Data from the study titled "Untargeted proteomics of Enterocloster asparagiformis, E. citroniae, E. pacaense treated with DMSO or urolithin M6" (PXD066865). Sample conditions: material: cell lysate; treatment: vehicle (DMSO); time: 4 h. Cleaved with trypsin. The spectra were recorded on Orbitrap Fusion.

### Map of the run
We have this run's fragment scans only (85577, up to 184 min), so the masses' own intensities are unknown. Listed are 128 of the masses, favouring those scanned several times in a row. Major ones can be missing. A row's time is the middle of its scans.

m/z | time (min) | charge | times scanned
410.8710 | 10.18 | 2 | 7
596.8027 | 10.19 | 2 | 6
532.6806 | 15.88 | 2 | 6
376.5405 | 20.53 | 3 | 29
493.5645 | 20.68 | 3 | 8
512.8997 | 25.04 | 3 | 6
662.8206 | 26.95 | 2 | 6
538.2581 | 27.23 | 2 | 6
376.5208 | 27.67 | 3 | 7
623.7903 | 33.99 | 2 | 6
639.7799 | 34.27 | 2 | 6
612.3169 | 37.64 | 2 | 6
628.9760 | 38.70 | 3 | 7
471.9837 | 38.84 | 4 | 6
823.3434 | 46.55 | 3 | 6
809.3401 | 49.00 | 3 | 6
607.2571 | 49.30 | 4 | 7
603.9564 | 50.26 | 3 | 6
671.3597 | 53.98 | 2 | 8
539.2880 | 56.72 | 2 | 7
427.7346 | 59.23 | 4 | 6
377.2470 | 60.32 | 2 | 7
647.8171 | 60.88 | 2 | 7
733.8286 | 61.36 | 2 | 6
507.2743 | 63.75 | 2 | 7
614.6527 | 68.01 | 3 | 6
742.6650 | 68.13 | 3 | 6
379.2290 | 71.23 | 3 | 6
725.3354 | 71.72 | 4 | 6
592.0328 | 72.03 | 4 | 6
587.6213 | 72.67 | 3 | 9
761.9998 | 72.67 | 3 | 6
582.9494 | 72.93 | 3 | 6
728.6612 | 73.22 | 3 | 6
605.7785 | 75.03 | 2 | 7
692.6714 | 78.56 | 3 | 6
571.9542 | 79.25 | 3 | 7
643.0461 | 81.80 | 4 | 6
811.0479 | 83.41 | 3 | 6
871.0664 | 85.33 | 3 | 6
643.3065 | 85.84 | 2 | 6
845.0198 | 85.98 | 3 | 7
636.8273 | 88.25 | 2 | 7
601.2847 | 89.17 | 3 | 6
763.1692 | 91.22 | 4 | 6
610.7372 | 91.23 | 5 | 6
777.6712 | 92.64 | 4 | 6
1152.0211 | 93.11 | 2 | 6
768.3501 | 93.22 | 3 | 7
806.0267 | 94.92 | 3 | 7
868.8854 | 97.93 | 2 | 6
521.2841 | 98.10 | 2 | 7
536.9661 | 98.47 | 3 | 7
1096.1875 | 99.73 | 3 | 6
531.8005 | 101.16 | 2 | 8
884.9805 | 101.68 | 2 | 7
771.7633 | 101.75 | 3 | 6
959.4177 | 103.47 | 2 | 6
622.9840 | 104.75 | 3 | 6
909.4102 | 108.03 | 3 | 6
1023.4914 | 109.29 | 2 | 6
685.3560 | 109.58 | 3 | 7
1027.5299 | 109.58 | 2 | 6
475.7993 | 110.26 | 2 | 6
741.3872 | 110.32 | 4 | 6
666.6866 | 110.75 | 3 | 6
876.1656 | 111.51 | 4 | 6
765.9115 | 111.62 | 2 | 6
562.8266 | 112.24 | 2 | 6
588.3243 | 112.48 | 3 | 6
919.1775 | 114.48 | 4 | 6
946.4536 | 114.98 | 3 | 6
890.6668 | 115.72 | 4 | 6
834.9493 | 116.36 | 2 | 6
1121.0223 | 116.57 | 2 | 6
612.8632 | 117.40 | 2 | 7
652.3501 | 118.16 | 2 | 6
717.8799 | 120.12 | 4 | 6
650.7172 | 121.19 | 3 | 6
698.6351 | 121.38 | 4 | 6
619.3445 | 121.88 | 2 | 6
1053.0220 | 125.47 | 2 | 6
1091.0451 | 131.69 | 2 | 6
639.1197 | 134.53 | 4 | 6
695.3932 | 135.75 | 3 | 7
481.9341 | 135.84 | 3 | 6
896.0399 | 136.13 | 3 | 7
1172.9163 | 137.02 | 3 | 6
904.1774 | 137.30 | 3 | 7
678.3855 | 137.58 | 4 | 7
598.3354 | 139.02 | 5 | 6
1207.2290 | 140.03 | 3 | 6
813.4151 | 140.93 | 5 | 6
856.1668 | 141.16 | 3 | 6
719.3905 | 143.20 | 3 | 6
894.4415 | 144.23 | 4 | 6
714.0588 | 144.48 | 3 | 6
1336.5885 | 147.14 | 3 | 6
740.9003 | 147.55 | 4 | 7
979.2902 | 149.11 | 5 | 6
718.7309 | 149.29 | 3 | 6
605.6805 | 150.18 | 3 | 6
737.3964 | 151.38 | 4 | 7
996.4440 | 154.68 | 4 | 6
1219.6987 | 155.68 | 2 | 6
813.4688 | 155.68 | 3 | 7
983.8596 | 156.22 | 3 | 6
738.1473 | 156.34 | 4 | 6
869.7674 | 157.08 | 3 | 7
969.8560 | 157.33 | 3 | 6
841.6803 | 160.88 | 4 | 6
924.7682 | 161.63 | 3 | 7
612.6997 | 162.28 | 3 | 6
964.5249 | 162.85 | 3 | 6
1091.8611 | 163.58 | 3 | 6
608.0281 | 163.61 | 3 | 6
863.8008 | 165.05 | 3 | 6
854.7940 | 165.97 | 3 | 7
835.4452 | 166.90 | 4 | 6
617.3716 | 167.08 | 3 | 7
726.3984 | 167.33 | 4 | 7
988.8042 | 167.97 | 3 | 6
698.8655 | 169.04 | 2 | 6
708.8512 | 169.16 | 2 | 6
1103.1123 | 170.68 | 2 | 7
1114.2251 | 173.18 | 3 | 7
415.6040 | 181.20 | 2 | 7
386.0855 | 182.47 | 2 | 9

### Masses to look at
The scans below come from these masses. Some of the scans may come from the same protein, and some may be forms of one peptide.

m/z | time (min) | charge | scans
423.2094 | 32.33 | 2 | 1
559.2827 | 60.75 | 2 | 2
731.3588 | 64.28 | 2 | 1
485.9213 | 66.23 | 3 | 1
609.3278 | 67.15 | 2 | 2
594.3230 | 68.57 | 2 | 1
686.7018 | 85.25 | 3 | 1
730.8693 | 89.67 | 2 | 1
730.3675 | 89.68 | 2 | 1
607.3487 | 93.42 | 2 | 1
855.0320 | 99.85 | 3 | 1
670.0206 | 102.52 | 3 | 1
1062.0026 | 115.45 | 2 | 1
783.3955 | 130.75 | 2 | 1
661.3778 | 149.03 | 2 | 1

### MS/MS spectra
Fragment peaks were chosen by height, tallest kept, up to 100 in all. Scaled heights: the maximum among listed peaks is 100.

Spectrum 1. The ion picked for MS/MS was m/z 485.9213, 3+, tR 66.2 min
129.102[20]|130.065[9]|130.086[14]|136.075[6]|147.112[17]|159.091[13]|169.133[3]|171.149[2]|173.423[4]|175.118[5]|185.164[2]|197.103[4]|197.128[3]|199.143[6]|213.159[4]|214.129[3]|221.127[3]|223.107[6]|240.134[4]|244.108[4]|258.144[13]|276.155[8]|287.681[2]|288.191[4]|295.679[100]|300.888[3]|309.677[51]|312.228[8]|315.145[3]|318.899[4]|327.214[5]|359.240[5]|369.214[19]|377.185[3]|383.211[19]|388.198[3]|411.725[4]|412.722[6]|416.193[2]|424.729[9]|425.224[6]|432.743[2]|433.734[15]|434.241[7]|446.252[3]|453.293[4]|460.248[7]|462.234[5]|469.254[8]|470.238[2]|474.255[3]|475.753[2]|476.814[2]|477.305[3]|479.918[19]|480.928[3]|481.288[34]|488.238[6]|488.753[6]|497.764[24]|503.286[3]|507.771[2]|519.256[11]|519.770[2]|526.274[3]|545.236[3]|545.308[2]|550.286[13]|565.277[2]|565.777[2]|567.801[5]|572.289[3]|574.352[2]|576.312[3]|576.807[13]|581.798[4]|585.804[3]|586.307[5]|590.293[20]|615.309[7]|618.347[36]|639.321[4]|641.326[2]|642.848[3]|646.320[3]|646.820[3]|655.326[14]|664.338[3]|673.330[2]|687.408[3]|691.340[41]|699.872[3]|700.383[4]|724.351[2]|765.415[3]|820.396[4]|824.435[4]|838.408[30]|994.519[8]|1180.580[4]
Match: GRLPGHFTAGWEK 99%
Annotation:
147.112 y1
276.155 y2
462.234 y3
519.256 y4
590.293 y5
691.340 y6
838.408 y7
488.238 y8 2+
565.277 y10 2+
377.185 y10 3+
699.872 y12 2+
214.129 b2
327.214 b3
481.288 b5
618.347 b6
309.677 b6 2+
765.415 b7
383.211 b7 2+
433.734 b8 2+
469.254 b9 2+
994.519 b10
497.764 b10 2+
655.326 b12 2+
129.102 y1-H2O
130.086 y1-NH3
258.144 y2-H2O
223.107 y3-NH3 2+
673.330 y6-H2O
820.396 y7-H2O
197.103 b2-NH3
424.729 b8-H2O 2+
425.224 b8-NH3 2+
460.248 b9-H2O 2+
581.798 b11-H2O 2+
646.320 b12-H2O 2+
453.293 a5
479.918 precursor-H2O 3+
244.108 int(GW)
315.145 int(AGW)
416.193 int(TAGW)
159.091 imm W
565.777 y10 2+ M+1
646.820 b12-H2O 2+ M+1

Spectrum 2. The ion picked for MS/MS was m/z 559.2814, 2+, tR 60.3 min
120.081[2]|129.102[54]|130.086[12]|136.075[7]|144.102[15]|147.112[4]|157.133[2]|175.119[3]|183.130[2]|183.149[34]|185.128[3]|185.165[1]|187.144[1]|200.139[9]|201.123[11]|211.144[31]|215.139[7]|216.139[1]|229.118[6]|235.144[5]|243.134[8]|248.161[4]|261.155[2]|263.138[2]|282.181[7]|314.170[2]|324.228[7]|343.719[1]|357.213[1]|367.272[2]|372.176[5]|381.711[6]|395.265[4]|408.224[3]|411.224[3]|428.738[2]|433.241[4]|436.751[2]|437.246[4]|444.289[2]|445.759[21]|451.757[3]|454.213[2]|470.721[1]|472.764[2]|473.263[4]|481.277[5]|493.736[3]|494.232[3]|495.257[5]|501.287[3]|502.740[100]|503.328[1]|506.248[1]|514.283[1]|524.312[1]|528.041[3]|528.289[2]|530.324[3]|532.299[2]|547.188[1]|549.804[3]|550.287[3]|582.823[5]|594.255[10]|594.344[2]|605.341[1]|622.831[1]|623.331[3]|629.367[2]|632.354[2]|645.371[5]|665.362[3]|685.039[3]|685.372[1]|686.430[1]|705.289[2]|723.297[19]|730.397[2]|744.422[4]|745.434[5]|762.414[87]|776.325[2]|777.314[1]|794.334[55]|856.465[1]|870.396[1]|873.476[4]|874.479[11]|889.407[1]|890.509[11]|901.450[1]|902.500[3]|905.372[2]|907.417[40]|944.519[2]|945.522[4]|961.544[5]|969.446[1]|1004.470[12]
Match: LPLAEC[+58.0055]GQTK 90%
Annotation:
147.112 y1
248.161 y2
433.241 y4
594.255 y5
723.297 y6
794.334 y7
907.417 y8
454.213 y8 2+
1004.470 y9
502.740 y9 2+
211.144 b2
324.228 b3
395.265 b4
524.312 b5
870.396 b8
129.102 y1-H2O
130.086 y1-NH3
705.289 y6-H2O
776.325 y7-H2O
777.314 y7-NH3
889.407 y8-H2O
493.736 y9-H2O 2+
183.149 a2
367.272 a4
157.133 int(LA-CO)
185.128 int(LA)
282.181 int(PLA)
314.170 int(LAE)
411.224 int(PLAE)

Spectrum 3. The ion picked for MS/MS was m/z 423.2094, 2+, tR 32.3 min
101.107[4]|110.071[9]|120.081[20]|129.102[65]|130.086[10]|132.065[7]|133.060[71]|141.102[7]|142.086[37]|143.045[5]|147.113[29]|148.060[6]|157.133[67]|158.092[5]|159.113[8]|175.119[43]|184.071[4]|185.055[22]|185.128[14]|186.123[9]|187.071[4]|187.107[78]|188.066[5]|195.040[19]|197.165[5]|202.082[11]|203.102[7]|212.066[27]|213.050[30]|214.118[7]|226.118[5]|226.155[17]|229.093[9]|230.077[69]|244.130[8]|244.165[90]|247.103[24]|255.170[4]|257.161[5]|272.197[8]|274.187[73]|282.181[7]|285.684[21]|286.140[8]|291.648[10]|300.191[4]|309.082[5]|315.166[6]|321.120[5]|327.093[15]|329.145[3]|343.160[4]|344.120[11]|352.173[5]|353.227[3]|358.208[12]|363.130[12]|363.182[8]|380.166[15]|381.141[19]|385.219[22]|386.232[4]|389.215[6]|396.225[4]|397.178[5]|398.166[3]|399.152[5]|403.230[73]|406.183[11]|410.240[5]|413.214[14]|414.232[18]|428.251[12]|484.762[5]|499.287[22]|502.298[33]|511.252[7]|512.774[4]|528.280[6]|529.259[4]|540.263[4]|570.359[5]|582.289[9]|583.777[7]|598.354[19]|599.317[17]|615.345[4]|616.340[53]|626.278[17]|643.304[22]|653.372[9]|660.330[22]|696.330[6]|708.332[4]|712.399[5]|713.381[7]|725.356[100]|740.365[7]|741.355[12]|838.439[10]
Match: DNNVEVR 99%
Annotation:
175.119 y1
274.187 y2
403.230 y3
502.298 y4
616.340 y5
230.077 b2
344.120 b3
158.092 y1-NH3
257.161 y2-NH3
385.219 y3-H2O
599.317 y5-NH3
212.066 b2-H2O
213.050 b2-NH3
327.093 b3-NH3
202.082 a2
343.160 int(NVE)
Probable co-eluting peptide: ALKDAVNN [z=2] - y1 133.060, b2 185.128, y2 247.103, b4 428.251, b5 499.287, b6 598.354, y6 660.330, b7 712.399

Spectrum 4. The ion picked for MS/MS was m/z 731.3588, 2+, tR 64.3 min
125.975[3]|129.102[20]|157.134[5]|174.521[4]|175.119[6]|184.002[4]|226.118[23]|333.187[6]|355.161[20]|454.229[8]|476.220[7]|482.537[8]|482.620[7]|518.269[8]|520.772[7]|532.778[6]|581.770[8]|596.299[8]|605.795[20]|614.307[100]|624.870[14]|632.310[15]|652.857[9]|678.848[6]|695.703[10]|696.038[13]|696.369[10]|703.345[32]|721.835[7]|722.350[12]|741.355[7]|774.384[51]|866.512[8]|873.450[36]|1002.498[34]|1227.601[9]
Match: FSPQEVAANNAASR 99%
Annotation:
175.119 y1
333.187 y3
518.269 y5
632.310 y6
703.345 y7
774.384 y8
873.450 y9
1002.498 y10
1227.601 y12
614.307 y12 2+
605.795 y12-NH3 2+
741.355 b7-H2O
722.350 precursor-H2O 2+
226.118 int(PQ)
355.161 int(PQE)
454.229 int(PQEV)
596.299 int(PQEVAA)

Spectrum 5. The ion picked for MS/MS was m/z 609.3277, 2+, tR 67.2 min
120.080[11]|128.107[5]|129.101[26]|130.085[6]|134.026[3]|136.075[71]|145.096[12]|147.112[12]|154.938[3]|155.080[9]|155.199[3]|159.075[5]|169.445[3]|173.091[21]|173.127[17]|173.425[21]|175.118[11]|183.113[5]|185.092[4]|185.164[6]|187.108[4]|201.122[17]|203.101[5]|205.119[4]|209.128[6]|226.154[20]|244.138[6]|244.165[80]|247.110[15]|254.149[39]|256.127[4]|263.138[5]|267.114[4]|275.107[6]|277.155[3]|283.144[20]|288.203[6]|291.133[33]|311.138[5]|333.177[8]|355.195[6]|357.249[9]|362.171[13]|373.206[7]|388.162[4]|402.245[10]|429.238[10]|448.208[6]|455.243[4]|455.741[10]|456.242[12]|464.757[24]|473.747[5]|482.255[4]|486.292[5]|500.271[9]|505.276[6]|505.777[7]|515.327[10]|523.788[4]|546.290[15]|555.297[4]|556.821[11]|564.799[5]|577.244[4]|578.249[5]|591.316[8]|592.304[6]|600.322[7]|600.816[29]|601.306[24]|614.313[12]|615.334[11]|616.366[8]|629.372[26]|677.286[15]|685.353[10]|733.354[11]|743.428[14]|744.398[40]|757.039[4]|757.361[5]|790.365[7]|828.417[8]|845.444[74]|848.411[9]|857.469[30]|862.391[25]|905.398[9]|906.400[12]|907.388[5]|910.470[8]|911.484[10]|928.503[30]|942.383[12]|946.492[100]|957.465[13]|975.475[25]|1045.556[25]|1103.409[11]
Match: ATVTTDNLNIR 99%
Annotation:
175.118 y1
288.203 y2
402.245 y3
515.327 y4
629.372 y5
744.398 y6
845.444 y7
946.492 y8
473.747 y8 2+
1045.556 y9
173.091 b2
373.206 b4
828.417 y7-NH3
564.799 y10-H2O 2+
155.080 b2-H2O
254.149 b3-H2O
355.195 b4-H2O
456.242 b5-H2O
145.096 a2
244.165 a3
600.322 precursor-H2O 2+
600.816 precursor-NH3 2+
173.127 int(TV-CO)
183.113 int(TV-H2O)
185.092 int(TT-H2O)
201.122 int(TV)
203.101 int(TT)

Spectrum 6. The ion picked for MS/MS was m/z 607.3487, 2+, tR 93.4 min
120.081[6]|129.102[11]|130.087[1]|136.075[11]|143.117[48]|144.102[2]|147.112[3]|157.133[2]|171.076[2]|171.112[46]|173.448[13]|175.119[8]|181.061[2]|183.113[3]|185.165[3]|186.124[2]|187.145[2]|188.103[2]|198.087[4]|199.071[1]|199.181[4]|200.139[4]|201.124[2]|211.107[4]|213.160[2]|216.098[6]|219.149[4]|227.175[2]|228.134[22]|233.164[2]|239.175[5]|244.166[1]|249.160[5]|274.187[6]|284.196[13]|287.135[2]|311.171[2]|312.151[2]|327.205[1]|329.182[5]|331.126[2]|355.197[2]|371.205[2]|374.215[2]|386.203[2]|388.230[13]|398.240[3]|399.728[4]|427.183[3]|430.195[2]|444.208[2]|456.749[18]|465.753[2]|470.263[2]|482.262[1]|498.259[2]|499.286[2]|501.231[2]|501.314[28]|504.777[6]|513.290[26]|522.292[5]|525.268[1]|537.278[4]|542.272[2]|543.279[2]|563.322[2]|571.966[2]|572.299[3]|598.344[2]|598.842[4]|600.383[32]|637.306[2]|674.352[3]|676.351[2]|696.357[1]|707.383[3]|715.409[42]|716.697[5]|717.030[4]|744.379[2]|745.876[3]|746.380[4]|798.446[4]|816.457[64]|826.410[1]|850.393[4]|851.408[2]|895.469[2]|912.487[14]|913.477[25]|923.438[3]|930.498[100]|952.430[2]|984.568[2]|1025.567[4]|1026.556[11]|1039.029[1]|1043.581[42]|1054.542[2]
Match: AVINTDVLNVR 99%
Annotation:
175.119 y1
274.187 y2
388.230 y3
501.314 y4
600.383 y5
715.409 y6
816.457 y7
930.498 y8
465.753 y8 2+
1043.581 y9
522.292 y9 2+
171.112 b2
284.196 b3
398.240 b4
499.286 b5
371.205 y3-NH3
798.446 y7-H2O
399.728 y7-H2O 2+
912.487 y8-H2O
913.477 y8-NH3
456.749 y8-H2O 2+
1025.567 y9-H2O
1026.556 y9-NH3
513.290 y9-H2O 2+
482.262 b5-NH3
696.357 b7-NH3
143.117 a2
598.344 precursor-H2O 2+
185.165 int(VI-CO)
188.103 int(NT-CO)
198.087 int(NT-H2O)
200.139 int(IN-CO)
213.160 int(VI)
216.098 int(NT)
228.134 int(IN)
311.171 int(INT-H2O)
327.205 int(VIN)
329.182 int(INT)
331.126 int(NTD)
430.195 int(NTDV)
444.208 int(INTD)

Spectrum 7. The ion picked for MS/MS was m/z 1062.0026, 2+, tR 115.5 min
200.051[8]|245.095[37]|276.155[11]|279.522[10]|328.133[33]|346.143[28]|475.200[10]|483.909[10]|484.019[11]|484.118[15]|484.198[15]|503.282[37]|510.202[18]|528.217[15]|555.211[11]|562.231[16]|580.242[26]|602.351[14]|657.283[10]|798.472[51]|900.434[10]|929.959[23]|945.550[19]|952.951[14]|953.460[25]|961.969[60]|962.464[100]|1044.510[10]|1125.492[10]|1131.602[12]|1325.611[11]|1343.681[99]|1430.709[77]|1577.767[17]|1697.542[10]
Match: EAPM(+15.99)TFSPDGEFPVVNIEK 99%
Annotation:
276.155 y2
503.282 y4
602.351 y5
798.472 y7
945.550 y8
1131.602 y10
1343.681 y12
1430.709 y13
1577.767 y14
961.969 y17 2+
929.959 y17-CH4SO 2+
952.951 y17-H2O 2+
953.460 y17-NH3 2+
528.217 b5-H2O
245.095 int(PM(+15.99))
328.133 int(PM(+15.99)T-H2O)
346.143 int(PM(+15.99)T)
580.242 int(PM(+15.99)TFS)
962.464 y17 2+ M+1

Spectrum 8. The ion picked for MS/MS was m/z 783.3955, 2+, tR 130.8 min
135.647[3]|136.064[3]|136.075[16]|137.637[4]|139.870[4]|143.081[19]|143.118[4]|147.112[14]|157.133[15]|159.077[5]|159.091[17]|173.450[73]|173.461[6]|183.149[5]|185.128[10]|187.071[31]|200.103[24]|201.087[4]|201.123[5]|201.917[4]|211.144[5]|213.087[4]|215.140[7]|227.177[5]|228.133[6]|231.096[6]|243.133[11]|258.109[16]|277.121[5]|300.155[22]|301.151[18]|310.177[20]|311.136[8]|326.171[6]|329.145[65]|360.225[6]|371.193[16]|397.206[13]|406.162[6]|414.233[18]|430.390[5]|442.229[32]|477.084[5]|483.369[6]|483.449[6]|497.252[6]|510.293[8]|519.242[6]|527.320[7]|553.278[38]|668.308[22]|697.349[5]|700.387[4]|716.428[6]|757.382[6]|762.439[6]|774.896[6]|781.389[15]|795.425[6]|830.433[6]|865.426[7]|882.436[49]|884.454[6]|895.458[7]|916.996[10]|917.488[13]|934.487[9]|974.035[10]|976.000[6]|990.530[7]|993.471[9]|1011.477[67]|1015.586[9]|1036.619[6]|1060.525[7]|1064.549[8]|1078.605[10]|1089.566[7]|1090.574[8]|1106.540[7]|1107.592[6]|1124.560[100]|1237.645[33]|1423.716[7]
Match: AAGEILETLDGWYK 99%
Annotation:
147.112 y1
310.177 y2
553.278 y4
668.308 y5
781.389 y6
882.436 y7
1011.477 y8
1124.560 y9
1237.645 y10
1423.716 y12
143.081 b2
200.103 b3
329.145 b4
442.229 b5
993.471 y8-H2O
1106.540 y9-H2O
311.136 b4-H2O
301.151 a4
414.233 a5
159.077 int(GE-CO)
187.071 int(GE)
213.087 int(ET-H2O)
215.140 int(TL)
227.177 int(IL)
231.096 int(ET)
243.133 int(EI)
258.109 int(AGE)
300.155 int(GEI)
371.193 int(AGEI)
136.075 imm Y
159.091 imm W

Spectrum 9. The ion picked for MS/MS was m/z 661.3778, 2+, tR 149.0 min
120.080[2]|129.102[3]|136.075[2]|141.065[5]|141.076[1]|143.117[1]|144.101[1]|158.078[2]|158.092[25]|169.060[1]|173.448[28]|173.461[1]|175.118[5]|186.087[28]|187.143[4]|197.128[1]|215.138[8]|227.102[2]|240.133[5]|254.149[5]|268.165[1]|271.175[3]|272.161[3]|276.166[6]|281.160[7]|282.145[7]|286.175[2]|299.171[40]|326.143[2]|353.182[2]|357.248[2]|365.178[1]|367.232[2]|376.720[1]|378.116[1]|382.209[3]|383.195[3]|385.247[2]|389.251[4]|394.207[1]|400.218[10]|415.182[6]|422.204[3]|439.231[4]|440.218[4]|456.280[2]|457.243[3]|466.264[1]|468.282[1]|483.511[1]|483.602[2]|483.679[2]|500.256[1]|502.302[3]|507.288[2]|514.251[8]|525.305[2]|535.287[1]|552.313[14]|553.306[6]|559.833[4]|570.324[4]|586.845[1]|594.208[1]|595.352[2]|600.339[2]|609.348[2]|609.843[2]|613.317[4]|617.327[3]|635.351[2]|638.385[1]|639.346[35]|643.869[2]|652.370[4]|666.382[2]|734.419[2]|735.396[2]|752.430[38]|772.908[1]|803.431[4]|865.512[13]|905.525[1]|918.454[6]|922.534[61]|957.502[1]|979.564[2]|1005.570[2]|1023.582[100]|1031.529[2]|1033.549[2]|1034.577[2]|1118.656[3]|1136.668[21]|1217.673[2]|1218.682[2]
Match: NALTGLLSYLTR 99%
Annotation:
175.118 y1
276.166 y2
389.251 y3
552.313 y4
639.346 y5
752.430 y6
376.720 y6 2+
865.512 y7
922.534 y8
1023.582 y9
1136.668 y10
186.087 b2
299.171 b3
400.218 b4
457.243 b5
570.324 b6
535.287 y4-NH3
734.419 y6-H2O
735.396 y6-NH3
1005.570 y9-H2O
1118.656 y10-H2O
559.833 y10-H2O 2+
595.352 y11-H2O 2+
169.060 b2-NH3
281.160 b3-H2O
282.145 b3-NH3
382.209 b4-H2O
383.195 b4-NH3
439.231 b5-H2O
440.218 b5-NH3
666.382 b7-NH3
158.092 a2
271.175 a3
652.370 precursor-H2O 2+
187.143 int(LT-CO)
197.128 int(LT-H2O)
215.138 int(LT)
254.149 int(LTG-H2O)
268.165 int(ALT-H2O)
272.161 int(LTG)
286.175 int(ALT)
385.247 int(LTGL)
136.075 imm Y

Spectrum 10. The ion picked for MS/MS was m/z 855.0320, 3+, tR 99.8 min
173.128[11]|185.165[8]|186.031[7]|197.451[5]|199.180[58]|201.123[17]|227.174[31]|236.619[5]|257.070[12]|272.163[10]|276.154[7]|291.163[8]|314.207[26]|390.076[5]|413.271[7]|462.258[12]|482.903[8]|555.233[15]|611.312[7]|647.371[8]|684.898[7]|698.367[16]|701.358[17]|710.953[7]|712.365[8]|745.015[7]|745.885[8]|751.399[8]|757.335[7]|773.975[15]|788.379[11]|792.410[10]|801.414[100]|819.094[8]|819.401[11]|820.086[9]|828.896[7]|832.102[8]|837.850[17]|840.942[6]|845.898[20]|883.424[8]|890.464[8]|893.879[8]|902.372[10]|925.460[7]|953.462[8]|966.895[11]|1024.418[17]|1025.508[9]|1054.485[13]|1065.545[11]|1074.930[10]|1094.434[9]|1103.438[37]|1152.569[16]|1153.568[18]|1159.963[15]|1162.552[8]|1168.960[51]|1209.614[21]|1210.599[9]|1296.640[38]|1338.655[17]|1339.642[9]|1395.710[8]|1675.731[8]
Match: LIMGTDEEC[+58.0055]GSSDIEHYYSVEK 90%
Annotation:
276.154 y2
462.258 y4
788.379 y6
1054.485 y8
757.335 y13 2+
837.850 y14 2+
902.372 y15 2+
966.895 y16 2+
1024.418 y17 2+
1074.930 y18 2+
1103.438 y19 2+
1168.960 y20 2+
227.174 b2
1094.434 y19-H2O 2+
1159.963 y20-H2O 2+
199.180 a2

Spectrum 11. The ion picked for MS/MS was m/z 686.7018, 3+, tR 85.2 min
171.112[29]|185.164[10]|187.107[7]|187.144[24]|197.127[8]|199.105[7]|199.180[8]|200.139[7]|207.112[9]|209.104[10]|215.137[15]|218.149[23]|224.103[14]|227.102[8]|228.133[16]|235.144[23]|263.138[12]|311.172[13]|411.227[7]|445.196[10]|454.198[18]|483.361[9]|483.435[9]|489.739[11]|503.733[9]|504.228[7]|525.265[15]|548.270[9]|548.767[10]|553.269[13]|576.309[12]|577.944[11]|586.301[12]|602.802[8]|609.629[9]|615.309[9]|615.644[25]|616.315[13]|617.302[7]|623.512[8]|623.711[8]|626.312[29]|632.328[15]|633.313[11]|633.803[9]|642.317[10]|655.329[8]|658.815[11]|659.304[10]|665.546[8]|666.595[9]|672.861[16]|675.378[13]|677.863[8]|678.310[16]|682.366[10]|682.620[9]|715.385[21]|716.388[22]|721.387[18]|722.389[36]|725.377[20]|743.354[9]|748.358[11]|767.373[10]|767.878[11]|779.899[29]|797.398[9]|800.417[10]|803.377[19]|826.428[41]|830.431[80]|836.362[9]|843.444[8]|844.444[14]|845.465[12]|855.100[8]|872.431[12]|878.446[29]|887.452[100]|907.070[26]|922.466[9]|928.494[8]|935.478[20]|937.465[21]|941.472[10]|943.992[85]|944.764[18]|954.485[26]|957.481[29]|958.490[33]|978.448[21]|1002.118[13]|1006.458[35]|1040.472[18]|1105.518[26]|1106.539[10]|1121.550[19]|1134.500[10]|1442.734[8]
Match: AVINTDVLNVRTEPTTDAK via the M+1 peak 99%
Annotation:
218.149 y2
632.328 y6
616.315 y11 2+
672.861 y12 2+
722.389 y13 2+
779.899 y14 2+
830.431 y15 2+
887.452 y16 2+
943.992 y17 2+
171.112 b2
200.139 y2-H2O
209.104 y4-NH3 2+
615.309 y6-NH3
743.354 y7-H2O
878.446 y16-H2O 2+
935.478 y17-NH3 2+

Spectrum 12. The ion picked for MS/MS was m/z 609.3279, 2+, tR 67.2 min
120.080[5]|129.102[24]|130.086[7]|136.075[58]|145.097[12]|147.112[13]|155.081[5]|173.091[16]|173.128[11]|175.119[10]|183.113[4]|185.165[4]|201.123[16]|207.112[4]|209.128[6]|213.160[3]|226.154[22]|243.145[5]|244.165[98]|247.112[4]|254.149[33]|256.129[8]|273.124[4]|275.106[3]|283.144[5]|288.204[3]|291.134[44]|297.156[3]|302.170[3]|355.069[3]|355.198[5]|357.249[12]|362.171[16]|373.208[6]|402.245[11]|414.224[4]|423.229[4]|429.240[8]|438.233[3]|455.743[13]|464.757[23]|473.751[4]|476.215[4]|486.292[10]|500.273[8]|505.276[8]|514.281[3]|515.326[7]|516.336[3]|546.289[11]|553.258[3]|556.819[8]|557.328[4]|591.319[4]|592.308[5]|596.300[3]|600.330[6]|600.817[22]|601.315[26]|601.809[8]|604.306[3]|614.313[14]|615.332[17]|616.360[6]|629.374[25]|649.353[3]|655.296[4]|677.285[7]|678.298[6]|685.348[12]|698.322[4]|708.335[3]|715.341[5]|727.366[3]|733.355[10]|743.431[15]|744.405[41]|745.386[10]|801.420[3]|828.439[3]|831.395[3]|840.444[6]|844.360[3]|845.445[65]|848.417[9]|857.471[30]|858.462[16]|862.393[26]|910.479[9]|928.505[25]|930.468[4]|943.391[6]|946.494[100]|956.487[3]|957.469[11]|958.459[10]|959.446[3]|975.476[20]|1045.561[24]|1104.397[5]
Same precursor as scan 5 and at about the same time. Recurring here: that scan's y3, y4, y5, y6, y7, y8, y8 2+ and y9.
Match: ATVTTDNLNIR 99%
Annotation:
175.119 y1
288.204 y2
402.245 y3
515.326 y4
629.374 y5
744.405 y6
845.445 y7
423.229 y7 2+
946.494 y8
473.751 y8 2+
1045.561 y9
173.091 b2
373.208 b4
727.366 y6-NH3
414.224 y7-H2O 2+
514.281 y9-H2O 2+
155.081 b2-H2O
254.149 b3-H2O
355.198 b4-H2O
145.097 a2
244.165 a3
600.330 precursor-H2O 2+
600.817 precursor-NH3 2+
173.128 int(TV-CO)
183.113 int(TV-H2O)
201.123 int(TV)
302.170 int(TVT)
601.315 precursor-NH3 2+ M+1

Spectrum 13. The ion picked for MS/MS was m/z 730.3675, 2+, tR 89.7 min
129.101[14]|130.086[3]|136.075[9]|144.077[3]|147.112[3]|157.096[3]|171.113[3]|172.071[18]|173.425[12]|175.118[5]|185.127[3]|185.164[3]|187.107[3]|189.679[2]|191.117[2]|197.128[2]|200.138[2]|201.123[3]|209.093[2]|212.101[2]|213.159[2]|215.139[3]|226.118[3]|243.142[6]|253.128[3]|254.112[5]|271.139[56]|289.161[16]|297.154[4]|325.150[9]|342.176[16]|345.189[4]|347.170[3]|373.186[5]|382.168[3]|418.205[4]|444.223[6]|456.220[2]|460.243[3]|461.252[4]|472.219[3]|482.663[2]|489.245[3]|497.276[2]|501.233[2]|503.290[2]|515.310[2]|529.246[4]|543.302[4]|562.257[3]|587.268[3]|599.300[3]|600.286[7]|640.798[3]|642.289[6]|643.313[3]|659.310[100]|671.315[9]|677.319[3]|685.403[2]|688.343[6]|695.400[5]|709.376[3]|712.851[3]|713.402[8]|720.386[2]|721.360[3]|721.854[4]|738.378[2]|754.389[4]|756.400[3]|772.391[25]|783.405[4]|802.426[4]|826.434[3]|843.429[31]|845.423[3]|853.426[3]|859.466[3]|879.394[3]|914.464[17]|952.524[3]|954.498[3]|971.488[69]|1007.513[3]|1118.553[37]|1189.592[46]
Match: NGVAFGAALPGTDNR 99%
Annotation:
175.118 y1
289.161 y2
562.257 y5
659.310 y6
772.391 y7
843.429 y8
914.464 y9
971.488 y10
1118.553 y11
1189.592 y12
172.071 b2
271.139 b3
342.176 b4
489.245 b5
688.343 b8
754.389 y7-H2O
253.128 b3-H2O
254.112 b3-NH3
325.150 b4-NH3
472.219 b5-NH3
671.315 b8-NH3
783.405 b9-H2O
144.077 a2
243.142 a3
461.252 a5
721.360 precursor-H2O 2+
721.854 precursor-NH3 2+
129.101 int(GV-CO)
157.096 int(GV)
171.113 int(VA)
185.127 int(AL)
347.170 int(AFGA)

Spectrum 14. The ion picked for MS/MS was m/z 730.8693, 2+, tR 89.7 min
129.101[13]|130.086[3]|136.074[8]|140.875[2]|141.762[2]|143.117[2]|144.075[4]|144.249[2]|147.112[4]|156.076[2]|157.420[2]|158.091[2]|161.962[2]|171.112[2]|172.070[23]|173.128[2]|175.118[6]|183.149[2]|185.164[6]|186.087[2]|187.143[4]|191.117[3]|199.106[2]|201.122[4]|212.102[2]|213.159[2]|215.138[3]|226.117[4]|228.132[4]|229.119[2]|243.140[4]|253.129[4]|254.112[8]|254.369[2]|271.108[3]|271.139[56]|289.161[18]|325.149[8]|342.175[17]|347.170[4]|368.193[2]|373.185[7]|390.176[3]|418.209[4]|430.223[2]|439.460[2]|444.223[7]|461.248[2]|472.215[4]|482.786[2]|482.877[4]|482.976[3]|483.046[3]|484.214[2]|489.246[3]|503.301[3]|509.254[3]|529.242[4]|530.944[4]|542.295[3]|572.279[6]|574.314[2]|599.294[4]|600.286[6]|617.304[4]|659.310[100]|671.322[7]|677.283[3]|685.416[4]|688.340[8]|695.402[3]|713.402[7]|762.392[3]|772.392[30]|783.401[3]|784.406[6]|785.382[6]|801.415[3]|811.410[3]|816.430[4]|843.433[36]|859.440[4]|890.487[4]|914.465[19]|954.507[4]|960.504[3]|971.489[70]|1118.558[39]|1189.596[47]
Match: NGVAFGAALPGTDNR via the M+1 peak 99%
Annotation:
175.118 y1
289.161 y2
659.310 y6
772.392 y7
843.433 y8
914.465 y9
971.489 y10
1118.558 y11
1189.596 y12
172.070 b2
271.139 b3
342.175 b4
489.246 b5
617.304 b7
688.340 b8
801.415 b9
158.091 y1-NH3
253.129 b3-H2O
254.112 b3-NH3
325.149 b4-NH3
472.215 b5-NH3
529.242 b6-NH3
599.294 b7-H2O
671.322 b8-NH3
784.406 b9-NH3
144.075 a2
461.248 a5
143.117 int(VA-CO)
171.112 int(VA)
228.132 int(GVA)
347.170 int(AFGA)

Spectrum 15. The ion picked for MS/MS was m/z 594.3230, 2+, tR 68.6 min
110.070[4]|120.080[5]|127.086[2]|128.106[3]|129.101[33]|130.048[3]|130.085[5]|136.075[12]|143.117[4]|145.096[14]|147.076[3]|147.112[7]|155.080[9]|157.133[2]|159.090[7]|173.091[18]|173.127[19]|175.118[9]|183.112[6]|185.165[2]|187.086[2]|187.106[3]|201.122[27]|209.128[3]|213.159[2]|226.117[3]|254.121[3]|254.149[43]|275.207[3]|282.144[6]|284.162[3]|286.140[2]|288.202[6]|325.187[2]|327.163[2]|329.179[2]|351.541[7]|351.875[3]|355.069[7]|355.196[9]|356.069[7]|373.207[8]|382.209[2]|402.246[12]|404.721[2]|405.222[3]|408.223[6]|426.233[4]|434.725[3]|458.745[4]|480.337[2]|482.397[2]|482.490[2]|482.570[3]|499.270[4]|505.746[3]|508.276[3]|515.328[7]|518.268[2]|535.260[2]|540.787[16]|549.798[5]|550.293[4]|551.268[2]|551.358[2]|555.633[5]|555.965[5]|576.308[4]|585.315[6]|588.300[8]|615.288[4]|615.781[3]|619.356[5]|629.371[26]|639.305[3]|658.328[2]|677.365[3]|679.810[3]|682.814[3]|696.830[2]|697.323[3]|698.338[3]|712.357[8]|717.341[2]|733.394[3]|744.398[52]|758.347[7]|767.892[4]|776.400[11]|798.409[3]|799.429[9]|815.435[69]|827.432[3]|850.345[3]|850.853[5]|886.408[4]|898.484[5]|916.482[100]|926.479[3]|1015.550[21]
Match: ATVTADNLNIR 99%
Annotation:
175.118 y1
288.202 y2
402.246 y3
515.328 y4
629.371 y5
744.398 y6
815.435 y7
408.223 y7 2+
916.482 y8
458.745 y8 2+
1015.550 y9
508.276 y9 2+
173.091 b2
373.207 b4
798.409 y7-NH3
499.270 y9-H2O 2+
549.798 y10-H2O 2+
550.293 y10-NH3 2+
155.080 b2-H2O
254.149 b3-H2O
355.196 b4-H2O
426.233 b5-H2O
145.096 a2
585.315 precursor-H2O 2+
173.127 int(TV-CO)
183.112 int(TV-H2O)
201.122 int(TV)

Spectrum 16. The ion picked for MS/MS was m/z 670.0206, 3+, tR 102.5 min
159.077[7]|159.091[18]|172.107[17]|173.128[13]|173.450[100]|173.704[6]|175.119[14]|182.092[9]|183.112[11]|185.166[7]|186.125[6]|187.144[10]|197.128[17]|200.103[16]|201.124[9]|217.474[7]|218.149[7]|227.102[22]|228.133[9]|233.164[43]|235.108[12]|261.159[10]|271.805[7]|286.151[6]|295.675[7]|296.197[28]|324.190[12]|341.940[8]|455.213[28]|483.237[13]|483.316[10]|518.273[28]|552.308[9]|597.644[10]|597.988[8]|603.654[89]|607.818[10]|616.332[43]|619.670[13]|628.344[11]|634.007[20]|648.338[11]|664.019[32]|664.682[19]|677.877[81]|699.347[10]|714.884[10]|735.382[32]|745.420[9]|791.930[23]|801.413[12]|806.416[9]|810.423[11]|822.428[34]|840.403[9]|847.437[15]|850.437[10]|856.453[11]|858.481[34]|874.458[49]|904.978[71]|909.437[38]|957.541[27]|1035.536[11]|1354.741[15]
Match: QAPELDPSNVVGQALKGER 90%
Annotation:
175.119 y1
858.481 y8
957.541 y9
1354.741 y13
677.877 y13 2+
735.382 y14 2+
791.930 y15 2+
856.453 y16 2+
904.978 y17 2+
603.654 y17 3+
200.103 b2
286.151 y2-H2O
847.437 y16-H2O 2+
182.092 b2-H2O
172.107 a2
664.019 precursor-H2O 3+
455.213 int(PELD)

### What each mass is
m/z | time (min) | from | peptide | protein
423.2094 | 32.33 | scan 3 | DNNVEVR | SH3 domain-containing protein (A0A3E2VHK6)
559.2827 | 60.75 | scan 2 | LPLAEC[+58.0055]GQTK | Putative dipeptidase (C0D318)
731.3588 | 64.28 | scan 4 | FSPQEVAANNAASR | SH3 domain-containing protein (A0A3E2VHK6)
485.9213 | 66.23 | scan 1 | GRLPGHFTAGWEK | Putative dipeptidase (C0D318)
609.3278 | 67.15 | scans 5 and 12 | ATVTTDNLNIR | a variant or close relative of SH3 domain-containing protein (A0A3E2VHK6)
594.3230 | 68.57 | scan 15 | ATVTADNLNIR | SH3 domain-containing protein (A0A3E2VHK6)
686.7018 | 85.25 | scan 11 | AVINTDVLNVRTEPTTDAK via the M+1 peak | a variant or close relative of SH3 domain-containing protein (A0A3E2VHK6)
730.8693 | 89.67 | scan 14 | NGVAFGAALPGTDNR via the M+1 peak | Putative dipeptidase (C0D318)
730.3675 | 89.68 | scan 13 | NGVAFGAALPGTDNR | Putative dipeptidase (C0D318)
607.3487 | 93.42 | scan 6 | AVINTDVLNVR | SH3 domain-containing protein (A0A3E2VHK6)
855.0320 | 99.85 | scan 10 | LIMGTDEEC[+58.0055]GSSDIEHYYSVEK | Putative dipeptidase (C0D318)
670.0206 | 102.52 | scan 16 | QAPELDPSNVVGQALKGER | SH3 domain-containing protein (A0A3E2VHK6)
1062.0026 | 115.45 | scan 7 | EAPM(+15.99)TFSPDGEFPVVNIEK | Putative dipeptidase (C0D318)
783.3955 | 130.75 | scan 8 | AAGEILETLDGWYK | SH3 domain-containing protein (A0A3E2VHK6)
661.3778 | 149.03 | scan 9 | NALTGLLSYLTR | Putative dipeptidase (C0D318)

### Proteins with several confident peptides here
- Scans 1, 2, 7, 9, 10, 13 and 14: 6 peptides of Putative dipeptidase (CLOSTASPAR_03658, C0D318, [Clostridium] asparagiforme). These scans cover residues 146-199, 277-298 and 424-438 of its 467 residues.
- Scans 3, 4, 5, 6, 8, 11, 12, 15 and 16: 8 peptides of SH3 domain-containing protein (GPL26_18565, A0A3E2VHK6, Enterocloster citroniae) or of its close relatives.